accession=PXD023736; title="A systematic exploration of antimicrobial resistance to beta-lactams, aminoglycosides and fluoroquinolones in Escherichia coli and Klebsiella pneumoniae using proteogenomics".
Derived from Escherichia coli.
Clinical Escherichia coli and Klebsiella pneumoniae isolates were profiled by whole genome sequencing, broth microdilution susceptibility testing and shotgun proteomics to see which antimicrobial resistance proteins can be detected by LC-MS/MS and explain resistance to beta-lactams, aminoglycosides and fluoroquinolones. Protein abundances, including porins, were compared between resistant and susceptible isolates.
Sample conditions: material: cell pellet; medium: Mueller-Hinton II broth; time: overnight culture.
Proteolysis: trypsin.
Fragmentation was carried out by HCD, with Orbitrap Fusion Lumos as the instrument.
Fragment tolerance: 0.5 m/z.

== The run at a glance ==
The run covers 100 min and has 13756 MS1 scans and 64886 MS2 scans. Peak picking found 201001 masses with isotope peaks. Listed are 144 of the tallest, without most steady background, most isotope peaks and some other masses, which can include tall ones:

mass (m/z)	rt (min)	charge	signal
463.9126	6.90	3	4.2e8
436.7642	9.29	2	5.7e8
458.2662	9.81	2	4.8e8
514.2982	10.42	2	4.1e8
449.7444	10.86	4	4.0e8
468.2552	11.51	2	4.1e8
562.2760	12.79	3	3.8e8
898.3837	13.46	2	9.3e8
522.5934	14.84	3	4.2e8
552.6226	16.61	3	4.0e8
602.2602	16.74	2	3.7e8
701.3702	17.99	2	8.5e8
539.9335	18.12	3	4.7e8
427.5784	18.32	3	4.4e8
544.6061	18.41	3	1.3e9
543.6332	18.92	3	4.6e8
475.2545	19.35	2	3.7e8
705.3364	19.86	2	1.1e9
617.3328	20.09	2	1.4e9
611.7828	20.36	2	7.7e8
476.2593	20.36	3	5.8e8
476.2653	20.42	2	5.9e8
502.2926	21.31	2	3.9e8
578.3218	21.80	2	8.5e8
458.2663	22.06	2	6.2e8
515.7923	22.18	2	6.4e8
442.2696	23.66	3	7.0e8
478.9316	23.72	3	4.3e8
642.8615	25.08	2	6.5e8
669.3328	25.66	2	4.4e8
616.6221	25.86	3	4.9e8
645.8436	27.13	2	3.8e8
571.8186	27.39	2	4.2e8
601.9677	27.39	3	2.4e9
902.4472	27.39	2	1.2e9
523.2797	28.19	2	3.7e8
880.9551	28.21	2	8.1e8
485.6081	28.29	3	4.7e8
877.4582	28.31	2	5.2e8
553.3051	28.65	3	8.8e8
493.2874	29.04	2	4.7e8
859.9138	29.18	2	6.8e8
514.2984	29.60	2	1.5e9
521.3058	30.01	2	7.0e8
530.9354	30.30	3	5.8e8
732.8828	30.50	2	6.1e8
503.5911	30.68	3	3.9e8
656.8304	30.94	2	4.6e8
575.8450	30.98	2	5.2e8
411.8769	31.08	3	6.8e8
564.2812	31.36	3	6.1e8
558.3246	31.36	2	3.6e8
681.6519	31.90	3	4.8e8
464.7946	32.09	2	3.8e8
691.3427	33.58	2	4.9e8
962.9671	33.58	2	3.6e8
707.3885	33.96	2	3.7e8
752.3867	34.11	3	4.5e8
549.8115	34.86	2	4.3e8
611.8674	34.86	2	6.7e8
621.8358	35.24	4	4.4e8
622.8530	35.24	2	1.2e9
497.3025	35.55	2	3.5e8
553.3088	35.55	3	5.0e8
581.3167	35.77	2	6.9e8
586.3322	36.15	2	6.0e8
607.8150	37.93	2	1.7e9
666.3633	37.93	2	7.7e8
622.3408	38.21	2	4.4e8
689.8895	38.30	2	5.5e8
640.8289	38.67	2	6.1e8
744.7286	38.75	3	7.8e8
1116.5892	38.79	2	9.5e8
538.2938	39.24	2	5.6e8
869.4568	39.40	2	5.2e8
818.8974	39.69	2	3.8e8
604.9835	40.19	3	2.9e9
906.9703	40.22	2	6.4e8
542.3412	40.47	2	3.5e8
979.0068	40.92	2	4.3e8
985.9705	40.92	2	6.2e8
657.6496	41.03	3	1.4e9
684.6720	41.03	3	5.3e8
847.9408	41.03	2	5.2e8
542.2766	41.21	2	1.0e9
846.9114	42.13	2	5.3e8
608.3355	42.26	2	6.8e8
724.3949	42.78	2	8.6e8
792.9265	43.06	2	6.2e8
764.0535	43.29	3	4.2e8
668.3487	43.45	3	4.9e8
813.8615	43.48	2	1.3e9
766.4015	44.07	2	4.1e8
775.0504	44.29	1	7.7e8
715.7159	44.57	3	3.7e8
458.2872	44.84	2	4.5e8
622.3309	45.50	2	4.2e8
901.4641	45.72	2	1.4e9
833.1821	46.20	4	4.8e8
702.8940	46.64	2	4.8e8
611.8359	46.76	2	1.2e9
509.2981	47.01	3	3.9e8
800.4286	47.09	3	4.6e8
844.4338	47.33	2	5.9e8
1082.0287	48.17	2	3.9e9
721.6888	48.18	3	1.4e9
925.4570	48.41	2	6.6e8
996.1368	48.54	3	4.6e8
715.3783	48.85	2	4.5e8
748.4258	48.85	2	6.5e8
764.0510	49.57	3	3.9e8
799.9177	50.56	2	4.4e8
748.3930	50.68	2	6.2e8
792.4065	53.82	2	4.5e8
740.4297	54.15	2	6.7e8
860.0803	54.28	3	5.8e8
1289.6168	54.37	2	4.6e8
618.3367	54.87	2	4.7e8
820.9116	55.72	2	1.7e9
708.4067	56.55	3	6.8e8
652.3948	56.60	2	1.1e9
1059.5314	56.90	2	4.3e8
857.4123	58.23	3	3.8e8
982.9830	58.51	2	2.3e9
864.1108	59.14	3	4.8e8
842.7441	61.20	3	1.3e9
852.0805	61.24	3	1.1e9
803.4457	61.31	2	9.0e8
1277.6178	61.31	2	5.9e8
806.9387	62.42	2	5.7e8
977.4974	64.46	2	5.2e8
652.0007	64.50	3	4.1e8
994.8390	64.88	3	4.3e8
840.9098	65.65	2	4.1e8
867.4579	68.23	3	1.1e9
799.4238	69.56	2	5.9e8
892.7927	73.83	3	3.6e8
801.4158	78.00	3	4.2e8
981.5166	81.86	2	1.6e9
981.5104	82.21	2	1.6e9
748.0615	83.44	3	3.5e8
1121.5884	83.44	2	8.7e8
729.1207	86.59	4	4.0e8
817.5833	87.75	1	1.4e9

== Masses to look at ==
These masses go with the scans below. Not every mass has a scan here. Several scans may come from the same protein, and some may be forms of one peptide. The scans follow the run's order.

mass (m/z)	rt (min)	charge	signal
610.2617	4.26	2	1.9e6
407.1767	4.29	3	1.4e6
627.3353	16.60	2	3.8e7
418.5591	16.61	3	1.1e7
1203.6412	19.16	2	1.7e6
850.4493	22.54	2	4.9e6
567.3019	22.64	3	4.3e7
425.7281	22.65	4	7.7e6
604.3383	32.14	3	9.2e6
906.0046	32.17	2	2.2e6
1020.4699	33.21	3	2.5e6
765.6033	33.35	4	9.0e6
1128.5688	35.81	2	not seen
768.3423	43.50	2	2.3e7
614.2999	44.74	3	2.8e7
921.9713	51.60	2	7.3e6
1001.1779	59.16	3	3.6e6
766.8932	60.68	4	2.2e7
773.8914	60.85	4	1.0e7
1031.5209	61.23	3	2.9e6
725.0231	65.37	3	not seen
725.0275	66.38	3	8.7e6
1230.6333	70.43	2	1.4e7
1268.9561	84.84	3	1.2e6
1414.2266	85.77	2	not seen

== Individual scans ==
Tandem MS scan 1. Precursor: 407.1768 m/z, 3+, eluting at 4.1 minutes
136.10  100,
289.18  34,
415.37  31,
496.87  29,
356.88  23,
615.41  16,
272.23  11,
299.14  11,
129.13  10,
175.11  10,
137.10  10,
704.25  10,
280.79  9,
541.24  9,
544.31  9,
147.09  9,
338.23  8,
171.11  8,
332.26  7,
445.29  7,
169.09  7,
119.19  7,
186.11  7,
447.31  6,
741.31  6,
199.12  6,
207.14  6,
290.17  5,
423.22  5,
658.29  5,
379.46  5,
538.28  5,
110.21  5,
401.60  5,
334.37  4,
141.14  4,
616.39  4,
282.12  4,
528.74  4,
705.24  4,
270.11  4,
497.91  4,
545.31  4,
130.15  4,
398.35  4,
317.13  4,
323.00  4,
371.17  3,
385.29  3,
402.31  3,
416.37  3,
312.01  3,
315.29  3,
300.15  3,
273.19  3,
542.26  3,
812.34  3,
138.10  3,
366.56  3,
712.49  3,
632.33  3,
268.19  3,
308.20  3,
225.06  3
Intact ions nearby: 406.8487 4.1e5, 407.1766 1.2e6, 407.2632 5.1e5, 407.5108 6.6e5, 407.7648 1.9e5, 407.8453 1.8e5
Annotated peaks: Imm-Y = 136.10 | y(1) = 175.11 | y(4)++ = 280.79 | y(2) = 289.18 | a(2) = 299.14 | y(5)++ = 338.23 | y(7)++ = 447.31 | y(8)++ = 528.74
First choice: YYAM[Oxidation]DRDNR (confidence 99%)
From: 2,3-bisphosphoglycerate-independent phosphoglycerate mutase (gpmI, Q8XDE9)

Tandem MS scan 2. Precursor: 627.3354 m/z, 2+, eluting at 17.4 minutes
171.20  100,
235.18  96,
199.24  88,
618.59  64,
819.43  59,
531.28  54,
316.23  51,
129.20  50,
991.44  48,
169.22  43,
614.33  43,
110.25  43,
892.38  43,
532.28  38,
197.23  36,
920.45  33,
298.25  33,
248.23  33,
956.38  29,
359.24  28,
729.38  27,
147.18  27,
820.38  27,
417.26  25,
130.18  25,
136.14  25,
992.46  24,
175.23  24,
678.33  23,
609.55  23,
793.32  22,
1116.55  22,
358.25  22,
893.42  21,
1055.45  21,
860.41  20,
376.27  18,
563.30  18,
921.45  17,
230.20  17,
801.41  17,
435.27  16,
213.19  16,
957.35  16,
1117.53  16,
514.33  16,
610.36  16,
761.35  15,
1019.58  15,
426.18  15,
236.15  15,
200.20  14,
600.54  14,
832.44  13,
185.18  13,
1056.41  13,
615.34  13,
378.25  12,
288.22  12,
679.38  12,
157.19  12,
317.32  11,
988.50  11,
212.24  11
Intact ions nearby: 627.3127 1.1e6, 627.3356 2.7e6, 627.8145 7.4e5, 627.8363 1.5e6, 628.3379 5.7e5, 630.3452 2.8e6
Annotated peaks: y(1) = 147.18 | b(2) = 235.18 | y(2) = 248.23 | b(3)-H2O = 316.23 | y(3) = 376.27 | b(4)-H2O = 417.26 | b(4) = 435.27 | y(5)-H2O or b(5)-H2O = 514.33 | y(5) or b(5) = 532.28 | precursor-H2O++ = 618.59 | b(7)-H2O = 761.35 | y(7)-H2O = 801.41 | y(7) = 819.43 | y(7) iso1 = 820.38 | b(8)-H2O = 860.41 | y(8) = 920.45 | y(8) iso1 = 921.45 | b(9)-H2O = 988.50 | y(9) = 1019.58 | y(10) = 1116.55 | y(10) iso1 = 1117.53
First choice: HPVTPW[Trp->Kynurenin]GVQTK (confidence 90%)
From: Large ribosomal subunit protein uL2 (rplB, P60424)

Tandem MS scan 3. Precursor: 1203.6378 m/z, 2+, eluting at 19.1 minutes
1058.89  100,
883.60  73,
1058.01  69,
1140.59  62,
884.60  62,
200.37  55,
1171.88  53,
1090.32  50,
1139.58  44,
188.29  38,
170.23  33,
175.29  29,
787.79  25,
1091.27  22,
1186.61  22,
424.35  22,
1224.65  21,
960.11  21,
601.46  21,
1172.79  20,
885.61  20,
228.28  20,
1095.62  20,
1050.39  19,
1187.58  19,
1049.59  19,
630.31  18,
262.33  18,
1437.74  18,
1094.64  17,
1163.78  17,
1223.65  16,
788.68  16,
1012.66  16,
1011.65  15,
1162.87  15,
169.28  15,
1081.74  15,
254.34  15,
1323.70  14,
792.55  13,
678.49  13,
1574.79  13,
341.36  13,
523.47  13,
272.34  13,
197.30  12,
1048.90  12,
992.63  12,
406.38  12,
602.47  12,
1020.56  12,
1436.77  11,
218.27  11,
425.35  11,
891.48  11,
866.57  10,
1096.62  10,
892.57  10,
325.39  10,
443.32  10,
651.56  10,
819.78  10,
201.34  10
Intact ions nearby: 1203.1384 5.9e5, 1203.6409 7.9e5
Annotated peaks: y(1) = 175.29 | a(2) = 200.37 | b(2) or y(2)-H2O = 228.28 | b(3) = 325.39 | y(3)-H2O = 341.36 | b(4)-H2O = 406.38 | b(4) = 424.35 | y(6) = 601.46 | b(7)-H2O = 651.56 | y(9)-NH3 = 866.57 | y(9) = 883.60 | a(10) = 992.63 | y(10) = 1011.65 | b(10) = 1020.56 | y(21)++ = 1090.32
First choice: NIPVGSTVHN[Deamidated]VEM[Oxidation]KPGKGGQLAR (confidence 70%); or NIPVGSTVHNVEM[Oxidation]KPGKGGQLAR at M+1 (confidence 10%)
A deamidated peptide is hard to tell from a heavier isotope of the unmodified one.
From: Large ribosomal subunit protein uL2 (rplB, P60424), if the peptide is right

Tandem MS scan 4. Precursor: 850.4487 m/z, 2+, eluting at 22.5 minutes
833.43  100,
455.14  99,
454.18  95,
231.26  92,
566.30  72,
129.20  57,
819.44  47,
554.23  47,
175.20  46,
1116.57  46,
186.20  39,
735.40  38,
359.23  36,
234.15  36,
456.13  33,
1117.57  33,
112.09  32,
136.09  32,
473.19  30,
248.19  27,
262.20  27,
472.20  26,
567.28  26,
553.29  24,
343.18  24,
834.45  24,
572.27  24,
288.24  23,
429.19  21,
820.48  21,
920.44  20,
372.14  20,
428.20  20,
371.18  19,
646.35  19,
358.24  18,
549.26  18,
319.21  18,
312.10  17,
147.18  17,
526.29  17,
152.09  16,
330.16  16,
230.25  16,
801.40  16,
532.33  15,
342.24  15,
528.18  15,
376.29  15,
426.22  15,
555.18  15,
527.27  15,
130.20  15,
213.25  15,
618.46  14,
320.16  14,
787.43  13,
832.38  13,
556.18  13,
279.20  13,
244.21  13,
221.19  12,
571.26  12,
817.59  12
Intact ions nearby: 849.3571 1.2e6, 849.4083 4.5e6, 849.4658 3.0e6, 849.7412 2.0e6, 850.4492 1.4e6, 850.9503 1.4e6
Against scan 2, this peptide measures about 446.23 Da heavier. Shared peaks include scan 2's y(1), y(2), y(3), y(7), y(8) and y(10).
Annotated peaks: y(1)-H2O = 129.20 | y(1) = 147.18 | y(2)-H2O = 230.25 | a(2) = 234.15 | b(2)-H2O = 244.21 | y(2) = 248.19 | b(2) = 262.20 | b(3) = 319.21 | y(3)-H2O = 358.24 | y(3) = 376.29 | b(4)-H2O = 429.19 | y(5) = 532.33 | b(5)-H2O = 566.30 | y(7)-H2O = 801.40 | y(7) = 819.44 | y(7) iso1 = 820.48 | y(8) = 920.44 | y(10) = 1116.57 | y(10) iso1 = 1117.57
First choice: NFGKHPVTPW[Trp->Kynurenin]GVQTK (confidence 90%)
From: Large ribosomal subunit protein uL2 (rplB, P60424)

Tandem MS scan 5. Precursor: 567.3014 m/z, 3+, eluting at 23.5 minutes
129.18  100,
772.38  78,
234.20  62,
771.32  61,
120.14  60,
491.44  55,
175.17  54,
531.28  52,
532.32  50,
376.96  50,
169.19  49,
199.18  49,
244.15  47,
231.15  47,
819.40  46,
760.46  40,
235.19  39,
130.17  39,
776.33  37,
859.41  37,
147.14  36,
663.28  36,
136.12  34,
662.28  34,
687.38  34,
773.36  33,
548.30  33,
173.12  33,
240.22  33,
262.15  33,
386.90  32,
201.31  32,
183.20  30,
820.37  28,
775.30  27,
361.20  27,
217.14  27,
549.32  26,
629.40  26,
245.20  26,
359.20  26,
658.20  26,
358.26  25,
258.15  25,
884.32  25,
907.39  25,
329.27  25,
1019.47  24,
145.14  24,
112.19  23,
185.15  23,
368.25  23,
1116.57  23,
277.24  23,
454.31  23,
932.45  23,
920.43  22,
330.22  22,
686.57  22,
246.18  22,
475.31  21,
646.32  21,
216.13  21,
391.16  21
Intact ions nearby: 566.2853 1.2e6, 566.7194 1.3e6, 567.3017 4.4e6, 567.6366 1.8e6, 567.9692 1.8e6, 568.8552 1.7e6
The same neutral mass as scan 4, in a different charge state. The peaks in common include scan 4's b(2), y(1), y(7), y(8) and y(10).
Annotated peaks: Imm-F = 120.14 | y(1)-H2O = 129.18 | y(1) = 147.14 | a(2) = 234.20 | b(2)-H2O = 244.15 | b(2) = 262.15 | y(3)-H2O = 358.26 | y(3)-NH3 = 359.20 | b(7)++ = 391.16 | y(4) = 475.31 | b(12)++ or b(6)-H2O = 663.28 | y(7) = 819.40 | y(7) iso1 = 820.37 | y(8) = 920.43 | y(9) = 1019.47 | y(10) = 1116.57
First choice: NFGKHPVTPW[Trp->Kynurenin]GVQTK (confidence 90%)
From: Large ribosomal subunit protein uL2 (rplB, P60424)

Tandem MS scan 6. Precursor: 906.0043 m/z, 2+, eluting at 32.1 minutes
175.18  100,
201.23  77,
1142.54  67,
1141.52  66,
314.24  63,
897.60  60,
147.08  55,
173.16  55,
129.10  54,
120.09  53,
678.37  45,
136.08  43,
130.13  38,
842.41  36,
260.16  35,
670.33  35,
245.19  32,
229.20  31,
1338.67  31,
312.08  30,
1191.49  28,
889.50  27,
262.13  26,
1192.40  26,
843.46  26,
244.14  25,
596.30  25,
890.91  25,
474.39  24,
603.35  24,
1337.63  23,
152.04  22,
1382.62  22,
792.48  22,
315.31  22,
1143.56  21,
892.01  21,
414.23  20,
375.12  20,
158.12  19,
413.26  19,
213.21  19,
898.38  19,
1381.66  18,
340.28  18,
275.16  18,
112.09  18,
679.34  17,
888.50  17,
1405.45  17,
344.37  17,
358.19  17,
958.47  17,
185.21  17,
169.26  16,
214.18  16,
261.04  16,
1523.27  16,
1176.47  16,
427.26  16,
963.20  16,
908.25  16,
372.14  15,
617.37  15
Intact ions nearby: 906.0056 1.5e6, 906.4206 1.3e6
Annotated peaks: y(1)-NH3 = 158.12 | a(2) = 173.16 | y(1) = 175.18 | b(2) = 201.23 | y(2)-H2O = 244.14 | y(2) = 262.13 | b(3) = 314.24 | b(4) = 413.26 | y(4) = 474.39 | y(5) = 603.35 | b(6) = 670.33 | y(11) = 1141.52 | b(13) = 1337.63 | y(13)-NH3 = 1381.66
First choice: SILVTRPSPAGEELVSR (confidence 99%)
From: Uroporphyrinogen-III synthase (hemD, P09126)

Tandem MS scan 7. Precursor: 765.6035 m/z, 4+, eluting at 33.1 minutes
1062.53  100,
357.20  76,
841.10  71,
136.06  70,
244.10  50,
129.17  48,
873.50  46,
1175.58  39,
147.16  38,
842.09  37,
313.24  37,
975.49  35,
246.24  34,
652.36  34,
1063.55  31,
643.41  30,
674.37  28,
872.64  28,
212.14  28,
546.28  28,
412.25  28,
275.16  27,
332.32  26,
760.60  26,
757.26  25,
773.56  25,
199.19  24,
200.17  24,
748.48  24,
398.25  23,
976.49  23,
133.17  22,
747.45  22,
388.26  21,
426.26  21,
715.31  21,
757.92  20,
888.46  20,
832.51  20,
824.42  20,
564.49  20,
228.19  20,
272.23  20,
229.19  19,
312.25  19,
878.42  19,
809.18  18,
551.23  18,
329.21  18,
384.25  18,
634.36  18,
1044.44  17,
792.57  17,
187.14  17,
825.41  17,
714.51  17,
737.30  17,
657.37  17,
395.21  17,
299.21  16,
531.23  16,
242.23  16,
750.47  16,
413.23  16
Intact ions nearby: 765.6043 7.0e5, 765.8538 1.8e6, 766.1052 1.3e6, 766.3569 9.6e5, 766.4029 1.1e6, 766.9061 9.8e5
Annotated peaks: y(1)-H2O = 129.17 | Imm-Y = 136.06 | y(1) = 147.16 | y(2)-H2O = 228.19 | y(2) = 246.24 | y(3)-H2O = 299.21 | y(4) = 388.26 | b(5) = 551.23 | b(6)-H2O = 634.36 | b(6) = 652.36 | b(7)-H2O or b(20)+++ = 747.45 | b(7)-NH3 = 748.48 | b(14)++ = 792.57 | y(16)++ = 824.42 | b(15)-H2O++ = 841.10 | b(8) = 878.42
First choice: SGKYDTIIC[Carbamidomethyl]NYPNGDM[Oxidation]VGHTGVM[Oxidation]EAAVK (confidence 90%)
From: 2,3-bisphosphoglycerate-independent phosphoglycerate mutase (gpmI, Q8XDE9)

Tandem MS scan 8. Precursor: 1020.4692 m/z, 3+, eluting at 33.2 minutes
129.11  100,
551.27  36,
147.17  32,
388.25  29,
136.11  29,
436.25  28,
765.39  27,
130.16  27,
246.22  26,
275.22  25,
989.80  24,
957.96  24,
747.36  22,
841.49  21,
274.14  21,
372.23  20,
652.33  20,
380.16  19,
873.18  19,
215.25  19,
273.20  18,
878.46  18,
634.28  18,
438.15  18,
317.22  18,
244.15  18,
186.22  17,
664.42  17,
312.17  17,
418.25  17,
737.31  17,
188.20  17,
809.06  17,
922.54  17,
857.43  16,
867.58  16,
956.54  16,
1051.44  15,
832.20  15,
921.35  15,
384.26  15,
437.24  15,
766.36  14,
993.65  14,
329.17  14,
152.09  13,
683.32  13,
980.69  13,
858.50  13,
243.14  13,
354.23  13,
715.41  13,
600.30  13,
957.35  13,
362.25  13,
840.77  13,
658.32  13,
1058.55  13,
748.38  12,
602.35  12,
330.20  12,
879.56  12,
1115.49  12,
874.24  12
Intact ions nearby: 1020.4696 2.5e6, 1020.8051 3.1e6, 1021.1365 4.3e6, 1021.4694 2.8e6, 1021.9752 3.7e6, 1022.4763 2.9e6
The same neutral mass as scan 7, in a different charge state and at about the same time. Recurring here: scan 7's b(5), b(6), b(8), y(1), y(2) and y(4).
Annotated peaks: y(1)-H2O = 129.11 | Imm-Y = 136.11 | y(1) = 147.17 | y(2) = 246.22 | b(3) = 273.20 | y(3) = 317.22 | y(4) = 388.25 | b(4)-H2O = 418.25 | b(4) = 436.25 | b(5) = 551.27 | b(6)-H2O = 634.28 | b(6) = 652.33 | b(11)++ = 658.32 | y(6) = 664.42 | b(7)-H2O or b(20)+++ = 747.36 | b(7) = 765.39 | b(7) iso1 = 766.36 | y(17)++ = 873.18 | b(8) = 878.46 | b(8) iso1 = 879.56 | y(9) = 921.35 | y(10) = 1058.55 | y(11) = 1115.49
First choice: SGKYDTIIC[Carbamidomethyl]NYPNGDM[Oxidation]VGHTGVM[Oxidation]EAAVK (confidence 99%)
From: 2,3-bisphosphoglycerate-independent phosphoglycerate mutase (gpmI, Q8XDE9)

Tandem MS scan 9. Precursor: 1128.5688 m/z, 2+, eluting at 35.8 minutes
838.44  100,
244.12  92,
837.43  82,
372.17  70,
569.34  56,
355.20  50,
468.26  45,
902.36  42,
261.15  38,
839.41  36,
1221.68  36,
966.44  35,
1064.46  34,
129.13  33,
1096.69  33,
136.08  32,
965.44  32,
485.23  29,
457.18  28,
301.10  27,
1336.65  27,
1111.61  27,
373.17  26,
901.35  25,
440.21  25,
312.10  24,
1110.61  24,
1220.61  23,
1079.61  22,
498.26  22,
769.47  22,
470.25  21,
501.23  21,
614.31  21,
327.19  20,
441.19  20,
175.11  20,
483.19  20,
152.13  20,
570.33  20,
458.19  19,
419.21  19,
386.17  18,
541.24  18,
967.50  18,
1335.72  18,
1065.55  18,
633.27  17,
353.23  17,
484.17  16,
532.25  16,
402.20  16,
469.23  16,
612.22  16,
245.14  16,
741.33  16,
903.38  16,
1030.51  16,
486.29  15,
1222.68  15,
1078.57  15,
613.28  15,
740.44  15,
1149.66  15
Annotated peaks: b(2) = 129.13 | y(1) = 175.11 | b(3) = 244.12 | b(4)-NH3 = 355.20 | b(4) = 372.17 | b(4) iso1 = 373.17 | y(3)-NH3 = 402.20 | y(3) = 419.21 | a(5) = 457.18 | b(5)-NH3 = 468.26 | b(5)-NH3 iso1 = 469.23 | b(5) = 485.23 | y(4) = 532.25 | b(6) = 613.28 | y(5) = 633.27 | b(8)-NH3 = 740.44 | b(9)-H2O = 838.44 | b(9)-H2O iso1 = 839.41 | y(8) = 902.36 | y(8) iso1 = 903.38 | y(9) = 1030.51 | y(20)++ = 1064.46 | b(14)-H2O = 1336.65
First choice: AGDQIQSGVDAAIKPGN[Deamidated]TLPM[Oxidation]R (confidence 95%)
From: Large ribosomal subunit protein uL2 (rplB, P60424)

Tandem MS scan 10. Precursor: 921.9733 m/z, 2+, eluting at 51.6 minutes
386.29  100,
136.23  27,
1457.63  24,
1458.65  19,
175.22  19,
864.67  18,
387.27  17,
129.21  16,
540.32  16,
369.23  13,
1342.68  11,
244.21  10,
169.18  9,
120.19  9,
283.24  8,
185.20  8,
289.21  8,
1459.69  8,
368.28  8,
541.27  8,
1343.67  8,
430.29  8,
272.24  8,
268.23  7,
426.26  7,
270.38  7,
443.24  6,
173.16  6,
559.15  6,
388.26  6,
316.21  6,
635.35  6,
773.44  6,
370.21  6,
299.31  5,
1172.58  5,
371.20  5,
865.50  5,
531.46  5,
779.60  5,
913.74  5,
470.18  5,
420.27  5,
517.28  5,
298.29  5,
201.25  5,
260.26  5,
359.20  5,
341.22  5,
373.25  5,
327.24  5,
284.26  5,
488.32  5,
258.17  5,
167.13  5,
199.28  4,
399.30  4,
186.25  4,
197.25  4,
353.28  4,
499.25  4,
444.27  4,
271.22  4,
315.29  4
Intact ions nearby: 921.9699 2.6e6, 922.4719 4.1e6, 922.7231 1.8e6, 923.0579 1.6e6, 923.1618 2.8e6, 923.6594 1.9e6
Annotated peaks: Imm-Y = 136.23 | b(2) = 173.16 | y(1) = 175.22 | a(3) = 258.17 | b(3)-H2O = 268.23 | y(2)-NH3 = 272.24 | y(2) = 289.21 | y(3)-H2O = 368.28 | y(3)-NH3 = 369.23 | y(3) = 386.29 | y(3) iso1 = 387.27 | a(5) = 426.26 | y(13)++ = 779.60 | y(15)++ = 864.67 | b(12) = 1342.68 | b(12) iso1 = 1343.67 | b(13) = 1457.63 | b(13) iso1 = 1458.65
First choice: DGIPAVVERLEYDPNR (confidence 99%)
From: Large ribosomal subunit protein uL2 (rplB, P60424)

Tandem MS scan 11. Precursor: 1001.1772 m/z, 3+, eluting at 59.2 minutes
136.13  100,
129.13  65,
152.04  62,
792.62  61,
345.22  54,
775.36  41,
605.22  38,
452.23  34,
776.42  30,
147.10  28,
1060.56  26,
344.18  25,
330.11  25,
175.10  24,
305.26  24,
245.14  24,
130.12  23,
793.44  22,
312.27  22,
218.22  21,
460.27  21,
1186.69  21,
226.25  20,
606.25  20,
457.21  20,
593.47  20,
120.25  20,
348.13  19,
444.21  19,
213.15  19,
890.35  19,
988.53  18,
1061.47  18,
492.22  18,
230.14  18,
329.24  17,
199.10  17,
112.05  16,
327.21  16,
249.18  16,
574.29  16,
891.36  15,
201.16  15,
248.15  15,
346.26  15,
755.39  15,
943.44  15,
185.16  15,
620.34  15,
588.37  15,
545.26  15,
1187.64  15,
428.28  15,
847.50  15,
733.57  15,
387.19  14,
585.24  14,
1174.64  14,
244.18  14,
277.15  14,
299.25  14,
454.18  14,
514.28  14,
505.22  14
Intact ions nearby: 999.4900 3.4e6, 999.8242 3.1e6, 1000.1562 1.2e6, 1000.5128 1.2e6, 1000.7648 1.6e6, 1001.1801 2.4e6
Annotated peaks: Imm-F = 120.25 | y(1)-H2O = 129.13 | Imm-Y = 136.13 | y(1) = 147.10 | y(2)-NH3 = 201.16 | y(2) = 218.22 | b(2) = 226.25 | y(3) = 305.26 | a(3) = 345.22 | y(4) = 452.23 | b(13)++ = 733.57 | y(8)-H2O = 847.50 | y(17)++ = 988.53
First choice: KPM[Oxidation]VLVILDGYGYREEQQDNAIFSAK at M+1 (confidence 35%)
From: 2,3-bisphosphoglycerate-independent phosphoglycerate mutase (gpmI, Q8XDE9), if the peptide is right

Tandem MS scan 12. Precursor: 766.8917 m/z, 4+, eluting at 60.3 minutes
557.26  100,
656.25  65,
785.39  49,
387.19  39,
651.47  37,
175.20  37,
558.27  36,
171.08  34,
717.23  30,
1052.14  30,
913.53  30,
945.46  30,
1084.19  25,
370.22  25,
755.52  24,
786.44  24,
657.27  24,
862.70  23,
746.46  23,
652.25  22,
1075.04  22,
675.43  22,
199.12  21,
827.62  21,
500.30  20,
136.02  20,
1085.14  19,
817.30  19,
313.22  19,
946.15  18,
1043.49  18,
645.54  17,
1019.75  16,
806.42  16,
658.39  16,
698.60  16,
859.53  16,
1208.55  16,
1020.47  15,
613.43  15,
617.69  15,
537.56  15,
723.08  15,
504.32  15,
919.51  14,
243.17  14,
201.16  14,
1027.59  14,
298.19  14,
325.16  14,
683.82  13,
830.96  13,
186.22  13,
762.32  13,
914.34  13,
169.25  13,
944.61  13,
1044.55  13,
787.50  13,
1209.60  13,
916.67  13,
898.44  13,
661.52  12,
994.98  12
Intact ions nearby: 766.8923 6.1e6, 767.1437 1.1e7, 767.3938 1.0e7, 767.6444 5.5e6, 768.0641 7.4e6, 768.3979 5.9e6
Annotated peaks: a(2) = 171.08 | y(1) = 175.20 | b(2) = 199.12 | b(3) = 298.19 | y(3) = 387.19 | y(4) = 500.30 | y(5) = 557.26 | y(5) iso1 = 558.27 | b(17)+++ = 651.47 | y(6) = 656.25 | y(6) iso1 = 657.27 | b(13)++ = 755.52 | y(7) = 785.39 | y(7) iso1 = 786.44 | b(15)++ = 862.70 | y(8) = 898.44 | b(20)-H2O++ = 1075.04 | b(20)++ = 1084.19
First choice: TPVM[Oxidation]DALW[Trp->Kynurenin]ANRPHTLIDASGLEVGLPDR (confidence 75%)
From: 2,3-bisphosphoglycerate-independent phosphoglycerate mutase (gpmI, Q8XDE9), if the peptide is right

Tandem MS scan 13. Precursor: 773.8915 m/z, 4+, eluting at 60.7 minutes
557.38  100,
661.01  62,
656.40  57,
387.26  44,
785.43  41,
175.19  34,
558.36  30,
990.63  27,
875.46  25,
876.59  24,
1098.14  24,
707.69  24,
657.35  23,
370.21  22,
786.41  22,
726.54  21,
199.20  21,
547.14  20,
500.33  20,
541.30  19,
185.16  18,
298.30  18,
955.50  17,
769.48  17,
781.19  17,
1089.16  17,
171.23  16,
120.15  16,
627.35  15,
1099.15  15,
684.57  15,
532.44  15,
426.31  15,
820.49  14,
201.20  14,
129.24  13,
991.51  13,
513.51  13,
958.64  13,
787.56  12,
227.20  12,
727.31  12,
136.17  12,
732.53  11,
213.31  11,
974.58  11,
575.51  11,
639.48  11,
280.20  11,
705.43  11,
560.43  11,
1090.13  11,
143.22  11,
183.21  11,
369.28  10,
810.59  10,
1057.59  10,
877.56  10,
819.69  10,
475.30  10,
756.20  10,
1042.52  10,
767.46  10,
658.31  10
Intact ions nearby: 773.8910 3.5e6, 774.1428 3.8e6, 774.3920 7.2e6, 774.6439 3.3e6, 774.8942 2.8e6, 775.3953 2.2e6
Annotated peaks: a(2) = 171.23 | y(1) = 175.19 | b(2) = 199.20 | b(3)-H2O = 280.20 | b(3) = 298.30 | y(3)-H2O = 369.28 | y(3)-NH3 = 370.21 | y(3) = 387.26 | y(4) = 500.33 | y(5) = 557.38 | y(5) iso1 = 558.36 | b(5) = 560.43 | y(6) = 656.40 | y(6) iso1 = 657.35 | b(17)+++ = 661.01 | y(7)-H2O = 767.46 | y(7) = 785.43 | y(7) iso1 = 786.41 | y(9) = 955.50 | b(17)++ = 990.63 | y(10) = 1042.52 | b(20)-H2O++ = 1089.16 | b(20)++ = 1098.14
First choice: TPVM[Oxidation]DALW[Dioxidation]ANRPHTLIDASGLEVGLPDR (confidence 80%)
From: 2,3-bisphosphoglycerate-independent phosphoglycerate mutase (gpmI, Q8XDE9), if the peptide is right

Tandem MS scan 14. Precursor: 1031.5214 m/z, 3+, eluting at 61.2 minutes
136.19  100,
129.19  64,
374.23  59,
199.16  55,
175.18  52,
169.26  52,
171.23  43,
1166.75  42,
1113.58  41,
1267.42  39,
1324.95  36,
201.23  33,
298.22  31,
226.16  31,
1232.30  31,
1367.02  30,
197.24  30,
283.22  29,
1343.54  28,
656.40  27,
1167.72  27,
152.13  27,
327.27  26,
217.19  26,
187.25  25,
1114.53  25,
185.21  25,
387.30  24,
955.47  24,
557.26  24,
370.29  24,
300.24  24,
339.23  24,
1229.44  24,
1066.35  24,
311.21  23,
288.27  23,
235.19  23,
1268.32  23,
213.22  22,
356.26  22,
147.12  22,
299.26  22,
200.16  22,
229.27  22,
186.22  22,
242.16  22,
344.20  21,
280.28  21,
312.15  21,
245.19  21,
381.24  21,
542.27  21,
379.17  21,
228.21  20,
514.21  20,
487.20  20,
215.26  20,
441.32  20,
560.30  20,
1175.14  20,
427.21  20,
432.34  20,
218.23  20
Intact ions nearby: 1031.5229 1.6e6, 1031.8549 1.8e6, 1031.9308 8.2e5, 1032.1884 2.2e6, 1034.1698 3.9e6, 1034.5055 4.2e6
Annotated peaks: a(2) = 171.23 | y(1) = 175.18 | b(2) = 199.16 | b(3)-H2O = 280.28 | b(3) = 298.22 | y(3)-NH3 = 370.29 | y(3) = 387.30 | b(4)-H2O = 427.21 | b(5)-H2O = 542.27 | y(5) = 557.26 | b(5) = 560.30 | y(6) = 656.40 | y(9) = 955.47 | y(20)++ = 1066.35 | y(11) = 1113.58 | y(11) iso1 = 1114.53 | y(21)++ = 1175.14 | y(23)++ = 1267.42 | y(24)++ = 1324.95
First choice: TPVM[Oxidation]DALW[Dioxidation]ANRPHTLIDASGLEVGLPDR (confidence 35%)
From: 2,3-bisphosphoglycerate-independent phosphoglycerate mutase (gpmI, Q8XDE9), if the peptide is right

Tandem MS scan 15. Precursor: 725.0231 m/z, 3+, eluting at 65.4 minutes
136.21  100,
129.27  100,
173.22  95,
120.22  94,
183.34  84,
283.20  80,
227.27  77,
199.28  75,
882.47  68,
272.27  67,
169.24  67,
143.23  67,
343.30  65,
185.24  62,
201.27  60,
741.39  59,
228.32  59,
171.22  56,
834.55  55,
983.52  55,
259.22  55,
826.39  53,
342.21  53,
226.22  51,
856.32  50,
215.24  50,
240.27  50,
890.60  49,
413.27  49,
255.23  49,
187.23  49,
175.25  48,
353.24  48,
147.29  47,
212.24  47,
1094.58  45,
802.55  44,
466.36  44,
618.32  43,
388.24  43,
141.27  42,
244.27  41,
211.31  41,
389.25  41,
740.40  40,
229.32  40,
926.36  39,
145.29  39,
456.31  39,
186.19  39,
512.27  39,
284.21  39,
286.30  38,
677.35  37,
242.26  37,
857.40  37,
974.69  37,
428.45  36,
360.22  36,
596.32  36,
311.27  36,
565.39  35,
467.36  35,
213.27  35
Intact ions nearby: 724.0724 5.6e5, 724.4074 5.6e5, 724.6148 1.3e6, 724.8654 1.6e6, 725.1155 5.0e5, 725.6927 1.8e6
Annotated peaks: no assignments
First choice: unidentified

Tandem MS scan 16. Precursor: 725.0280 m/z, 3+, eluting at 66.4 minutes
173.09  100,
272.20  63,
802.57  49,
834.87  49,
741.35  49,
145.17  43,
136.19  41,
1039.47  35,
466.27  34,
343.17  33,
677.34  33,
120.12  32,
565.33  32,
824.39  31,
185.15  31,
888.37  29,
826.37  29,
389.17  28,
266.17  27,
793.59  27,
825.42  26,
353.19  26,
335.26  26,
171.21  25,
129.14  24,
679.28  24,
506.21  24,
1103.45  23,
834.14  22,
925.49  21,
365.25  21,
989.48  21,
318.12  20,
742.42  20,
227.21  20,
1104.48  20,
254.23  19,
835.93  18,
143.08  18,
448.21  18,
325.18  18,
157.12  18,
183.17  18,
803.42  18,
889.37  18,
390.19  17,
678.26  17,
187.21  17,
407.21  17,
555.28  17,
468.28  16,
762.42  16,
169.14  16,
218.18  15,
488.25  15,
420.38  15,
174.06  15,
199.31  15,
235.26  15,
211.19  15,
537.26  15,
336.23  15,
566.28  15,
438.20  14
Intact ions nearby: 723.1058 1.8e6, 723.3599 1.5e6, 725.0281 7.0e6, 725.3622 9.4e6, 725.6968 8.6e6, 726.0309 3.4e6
Annotated peaks: Imm-F = 120.12 | y(1)-H2O = 129.14 | Imm-Y = 136.19 | a(2) = 145.17 | b(2) = 173.09 | y(3)++ = 183.17 | y(2) = 218.18 | b(3) = 272.20 | b(4)-H2O = 325.18 | b(4) = 343.17 | y(3) = 365.25 | b(5)-H2O = 488.25 | b(5) = 506.21 | y(4)-H2O = 537.26 | y(4) = 555.28 | y(6) = 741.35 | y(6) iso1 = 742.42 | y(15)++ = 834.87 | y(7) = 888.37 | y(7) iso1 = 889.37 | y(8) = 989.48 | y(9) = 1103.45 | y(9) iso1 = 1104.48
First choice: TAVAYPPASLVNTFGEW[Trp->Kynurenin]M[Oxidation]AK (confidence 90%)
From: 2,3-bisphosphoglycerate-independent phosphoglycerate mutase (gpmI, Q8XDE9)

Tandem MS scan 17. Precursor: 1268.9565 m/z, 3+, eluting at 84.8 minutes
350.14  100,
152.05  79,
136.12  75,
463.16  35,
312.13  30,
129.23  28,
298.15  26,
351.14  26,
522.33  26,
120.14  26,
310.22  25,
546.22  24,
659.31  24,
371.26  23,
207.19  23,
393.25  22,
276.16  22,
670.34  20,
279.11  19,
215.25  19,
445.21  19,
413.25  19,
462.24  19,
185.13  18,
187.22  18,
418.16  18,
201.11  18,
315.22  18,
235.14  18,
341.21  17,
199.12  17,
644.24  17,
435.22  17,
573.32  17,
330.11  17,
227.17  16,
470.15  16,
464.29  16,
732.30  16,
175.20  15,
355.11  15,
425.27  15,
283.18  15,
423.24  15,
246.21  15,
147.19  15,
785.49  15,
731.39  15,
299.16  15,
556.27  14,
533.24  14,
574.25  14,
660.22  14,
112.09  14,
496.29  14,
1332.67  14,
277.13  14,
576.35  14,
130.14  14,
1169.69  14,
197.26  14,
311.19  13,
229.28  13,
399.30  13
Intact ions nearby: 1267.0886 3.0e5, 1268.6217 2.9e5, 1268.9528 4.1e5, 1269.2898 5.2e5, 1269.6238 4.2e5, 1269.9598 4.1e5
Annotated peaks: Imm-F = 120.14 | Imm-Y = 136.12 | y(1) = 147.19 | y(3)++ = 197.26 | a(2) = 207.19 | b(2) = 235.14 | y(2) = 246.21 | b(3) = 350.14 | b(3) iso1 = 351.14 | y(3) = 393.25 | a(4) = 435.22 | b(4)-H2O = 445.21 | b(4) = 463.16 | y(4) = 522.33 | b(5) = 576.35 | b(6)-H2O = 659.31 | y(22)+++ = 785.49
First choice: AYDLLTLAQGEFQADTAVAGLQAAYARDENDEFVK at M+1 (confidence 35%)
From: 2,3-bisphosphoglycerate-independent phosphoglycerate mutase (gpmI, Q8XDE9), if the peptide is right

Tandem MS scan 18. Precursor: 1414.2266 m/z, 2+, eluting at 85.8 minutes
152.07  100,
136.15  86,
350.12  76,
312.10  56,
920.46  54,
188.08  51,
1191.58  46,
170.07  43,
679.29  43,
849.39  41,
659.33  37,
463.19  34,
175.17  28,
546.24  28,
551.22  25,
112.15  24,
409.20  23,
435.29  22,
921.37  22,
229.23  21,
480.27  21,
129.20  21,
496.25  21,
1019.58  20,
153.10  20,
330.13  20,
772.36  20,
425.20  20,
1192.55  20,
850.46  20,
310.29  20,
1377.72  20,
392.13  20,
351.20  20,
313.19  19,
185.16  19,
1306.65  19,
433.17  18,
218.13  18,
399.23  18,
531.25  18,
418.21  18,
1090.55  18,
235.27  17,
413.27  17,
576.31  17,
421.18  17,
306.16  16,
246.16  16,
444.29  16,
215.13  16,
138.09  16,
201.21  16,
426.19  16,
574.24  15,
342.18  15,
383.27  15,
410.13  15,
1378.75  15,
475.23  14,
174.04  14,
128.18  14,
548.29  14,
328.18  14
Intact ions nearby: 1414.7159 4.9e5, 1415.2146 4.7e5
Annotated peaks: Imm-Y = 136.15 | y(1) = 175.17 | y(2) = 246.16 | b(3) = 350.12 | b(3) iso1 = 351.20 | y(3)-NH3 = 392.13 | y(3) = 409.20 | a(4) = 435.29 | b(4) = 463.19 | y(4) = 480.27 | a(5) = 548.29 | y(5) = 551.22 | b(5) = 576.31 | b(6)-H2O = 659.33 | y(6) = 679.29 | b(7)-H2O = 772.36 | y(8) = 849.39 | y(8) iso1 = 850.46 | y(9) = 920.46 | y(9) iso1 = 921.37 | y(10) = 1019.58 | y(11) = 1090.55 | y(12) = 1191.58 | y(12) iso1 = 1192.55 | y(13) = 1306.65 | y(14) = 1377.72 | y(14) iso1 = 1378.75
First choice: AYDLLTLAQGEFQADTAVAGLQAAYAR (confidence 90%)
From: 2,3-bisphosphoglycerate-independent phosphoglycerate mutase (gpmI, Q8XDE9)

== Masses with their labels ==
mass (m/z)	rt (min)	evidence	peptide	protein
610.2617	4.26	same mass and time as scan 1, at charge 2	YYAM[Oxidation]DRDNR	gpmI
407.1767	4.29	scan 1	YYAM[Oxidation]DRDNR	gpmI
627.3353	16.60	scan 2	HPVTPW[Trp->Kynurenin]GVQTK	rplB
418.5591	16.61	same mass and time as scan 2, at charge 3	HPVTPW[Trp->Kynurenin]GVQTK	rplB
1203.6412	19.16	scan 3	NIPVGSTVHN[Deamidated]VEM[Oxidation]KPGKGGQLAR (uncertain)	rplB, if the peptide is right
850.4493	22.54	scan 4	NFGKHPVTPW[Trp->Kynurenin]GVQTK	rplB
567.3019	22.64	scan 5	NFGKHPVTPW[Trp->Kynurenin]GVQTK	rplB
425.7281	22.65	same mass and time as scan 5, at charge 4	NFGKHPVTPW[Trp->Kynurenin]GVQTK	rplB
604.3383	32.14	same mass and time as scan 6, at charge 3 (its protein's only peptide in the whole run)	SILVTRPSPAGEELVSR	hemD (rests on one peptide)
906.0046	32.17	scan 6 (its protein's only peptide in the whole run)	SILVTRPSPAGEELVSR	hemD (rests on one peptide)
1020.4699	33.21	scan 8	SGKYDTIIC[Carbamidomethyl]NYPNGDM[Oxidation]VGHTGVM[Oxidation]EAAVK	gpmI
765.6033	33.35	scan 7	SGKYDTIIC[Carbamidomethyl]NYPNGDM[Oxidation]VGHTGVM[Oxidation]EAAVK	gpmI
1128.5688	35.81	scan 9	AGDQIQSGVDAAIKPGN[Deamidated]TLPM[Oxidation]R	rplB
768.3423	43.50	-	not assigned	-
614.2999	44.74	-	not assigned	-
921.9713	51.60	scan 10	DGIPAVVERLEYDPNR	rplB
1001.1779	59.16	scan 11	KPM[Oxidation]VLVILDGYGYREEQQDNAIFSAK at M+1 (only a guess)	gpmI, if the peptide is right
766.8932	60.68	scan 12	TPVM[Oxidation]DALW[Trp->Kynurenin]ANRPHTLIDASGLEVGLPDR (uncertain)	gpmI, if the peptide is right
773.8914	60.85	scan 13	TPVM[Oxidation]DALW[Dioxidation]ANRPHTLIDASGLEVGLPDR (uncertain)	gpmI, if the peptide is right
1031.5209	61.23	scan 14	TPVM[Oxidation]DALW[Dioxidation]ANRPHTLIDASGLEVGLPDR (only a guess)	gpmI, if the peptide is right
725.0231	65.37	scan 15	not assigned	-
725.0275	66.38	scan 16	TAVAYPPASLVNTFGEW[Trp->Kynurenin]M[Oxidation]AK	gpmI
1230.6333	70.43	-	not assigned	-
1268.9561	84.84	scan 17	AYDLLTLAQGEFQADTAVAGLQAAYARDENDEFVK at M+1 (only a guess)	gpmI, if the peptide is right
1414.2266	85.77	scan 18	AYDLLTLAQGEFQADTAVAGLQAAYAR	gpmI

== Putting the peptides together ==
- Scans 1, 7, 8, 16 and 18: 4 peptides of 2,3-bisphosphoglycerate-independent phosphoglycerate mutase (gpmI, Q8XDE9). These scans cover residues 188-196, 203-229, 304-323 and 389-416 of its 514 residues. Scans 11, 12, 13, 14 and 17 may belong here too.
- Scans 2, 4, 5, 9 and 10: 4 peptides of Large ribosomal subunit protein uL2 (rplB, P60424). These scans cover residues 72-87, 112-133 and 239-253 of its 273 residues. Scan 3 may belong here too.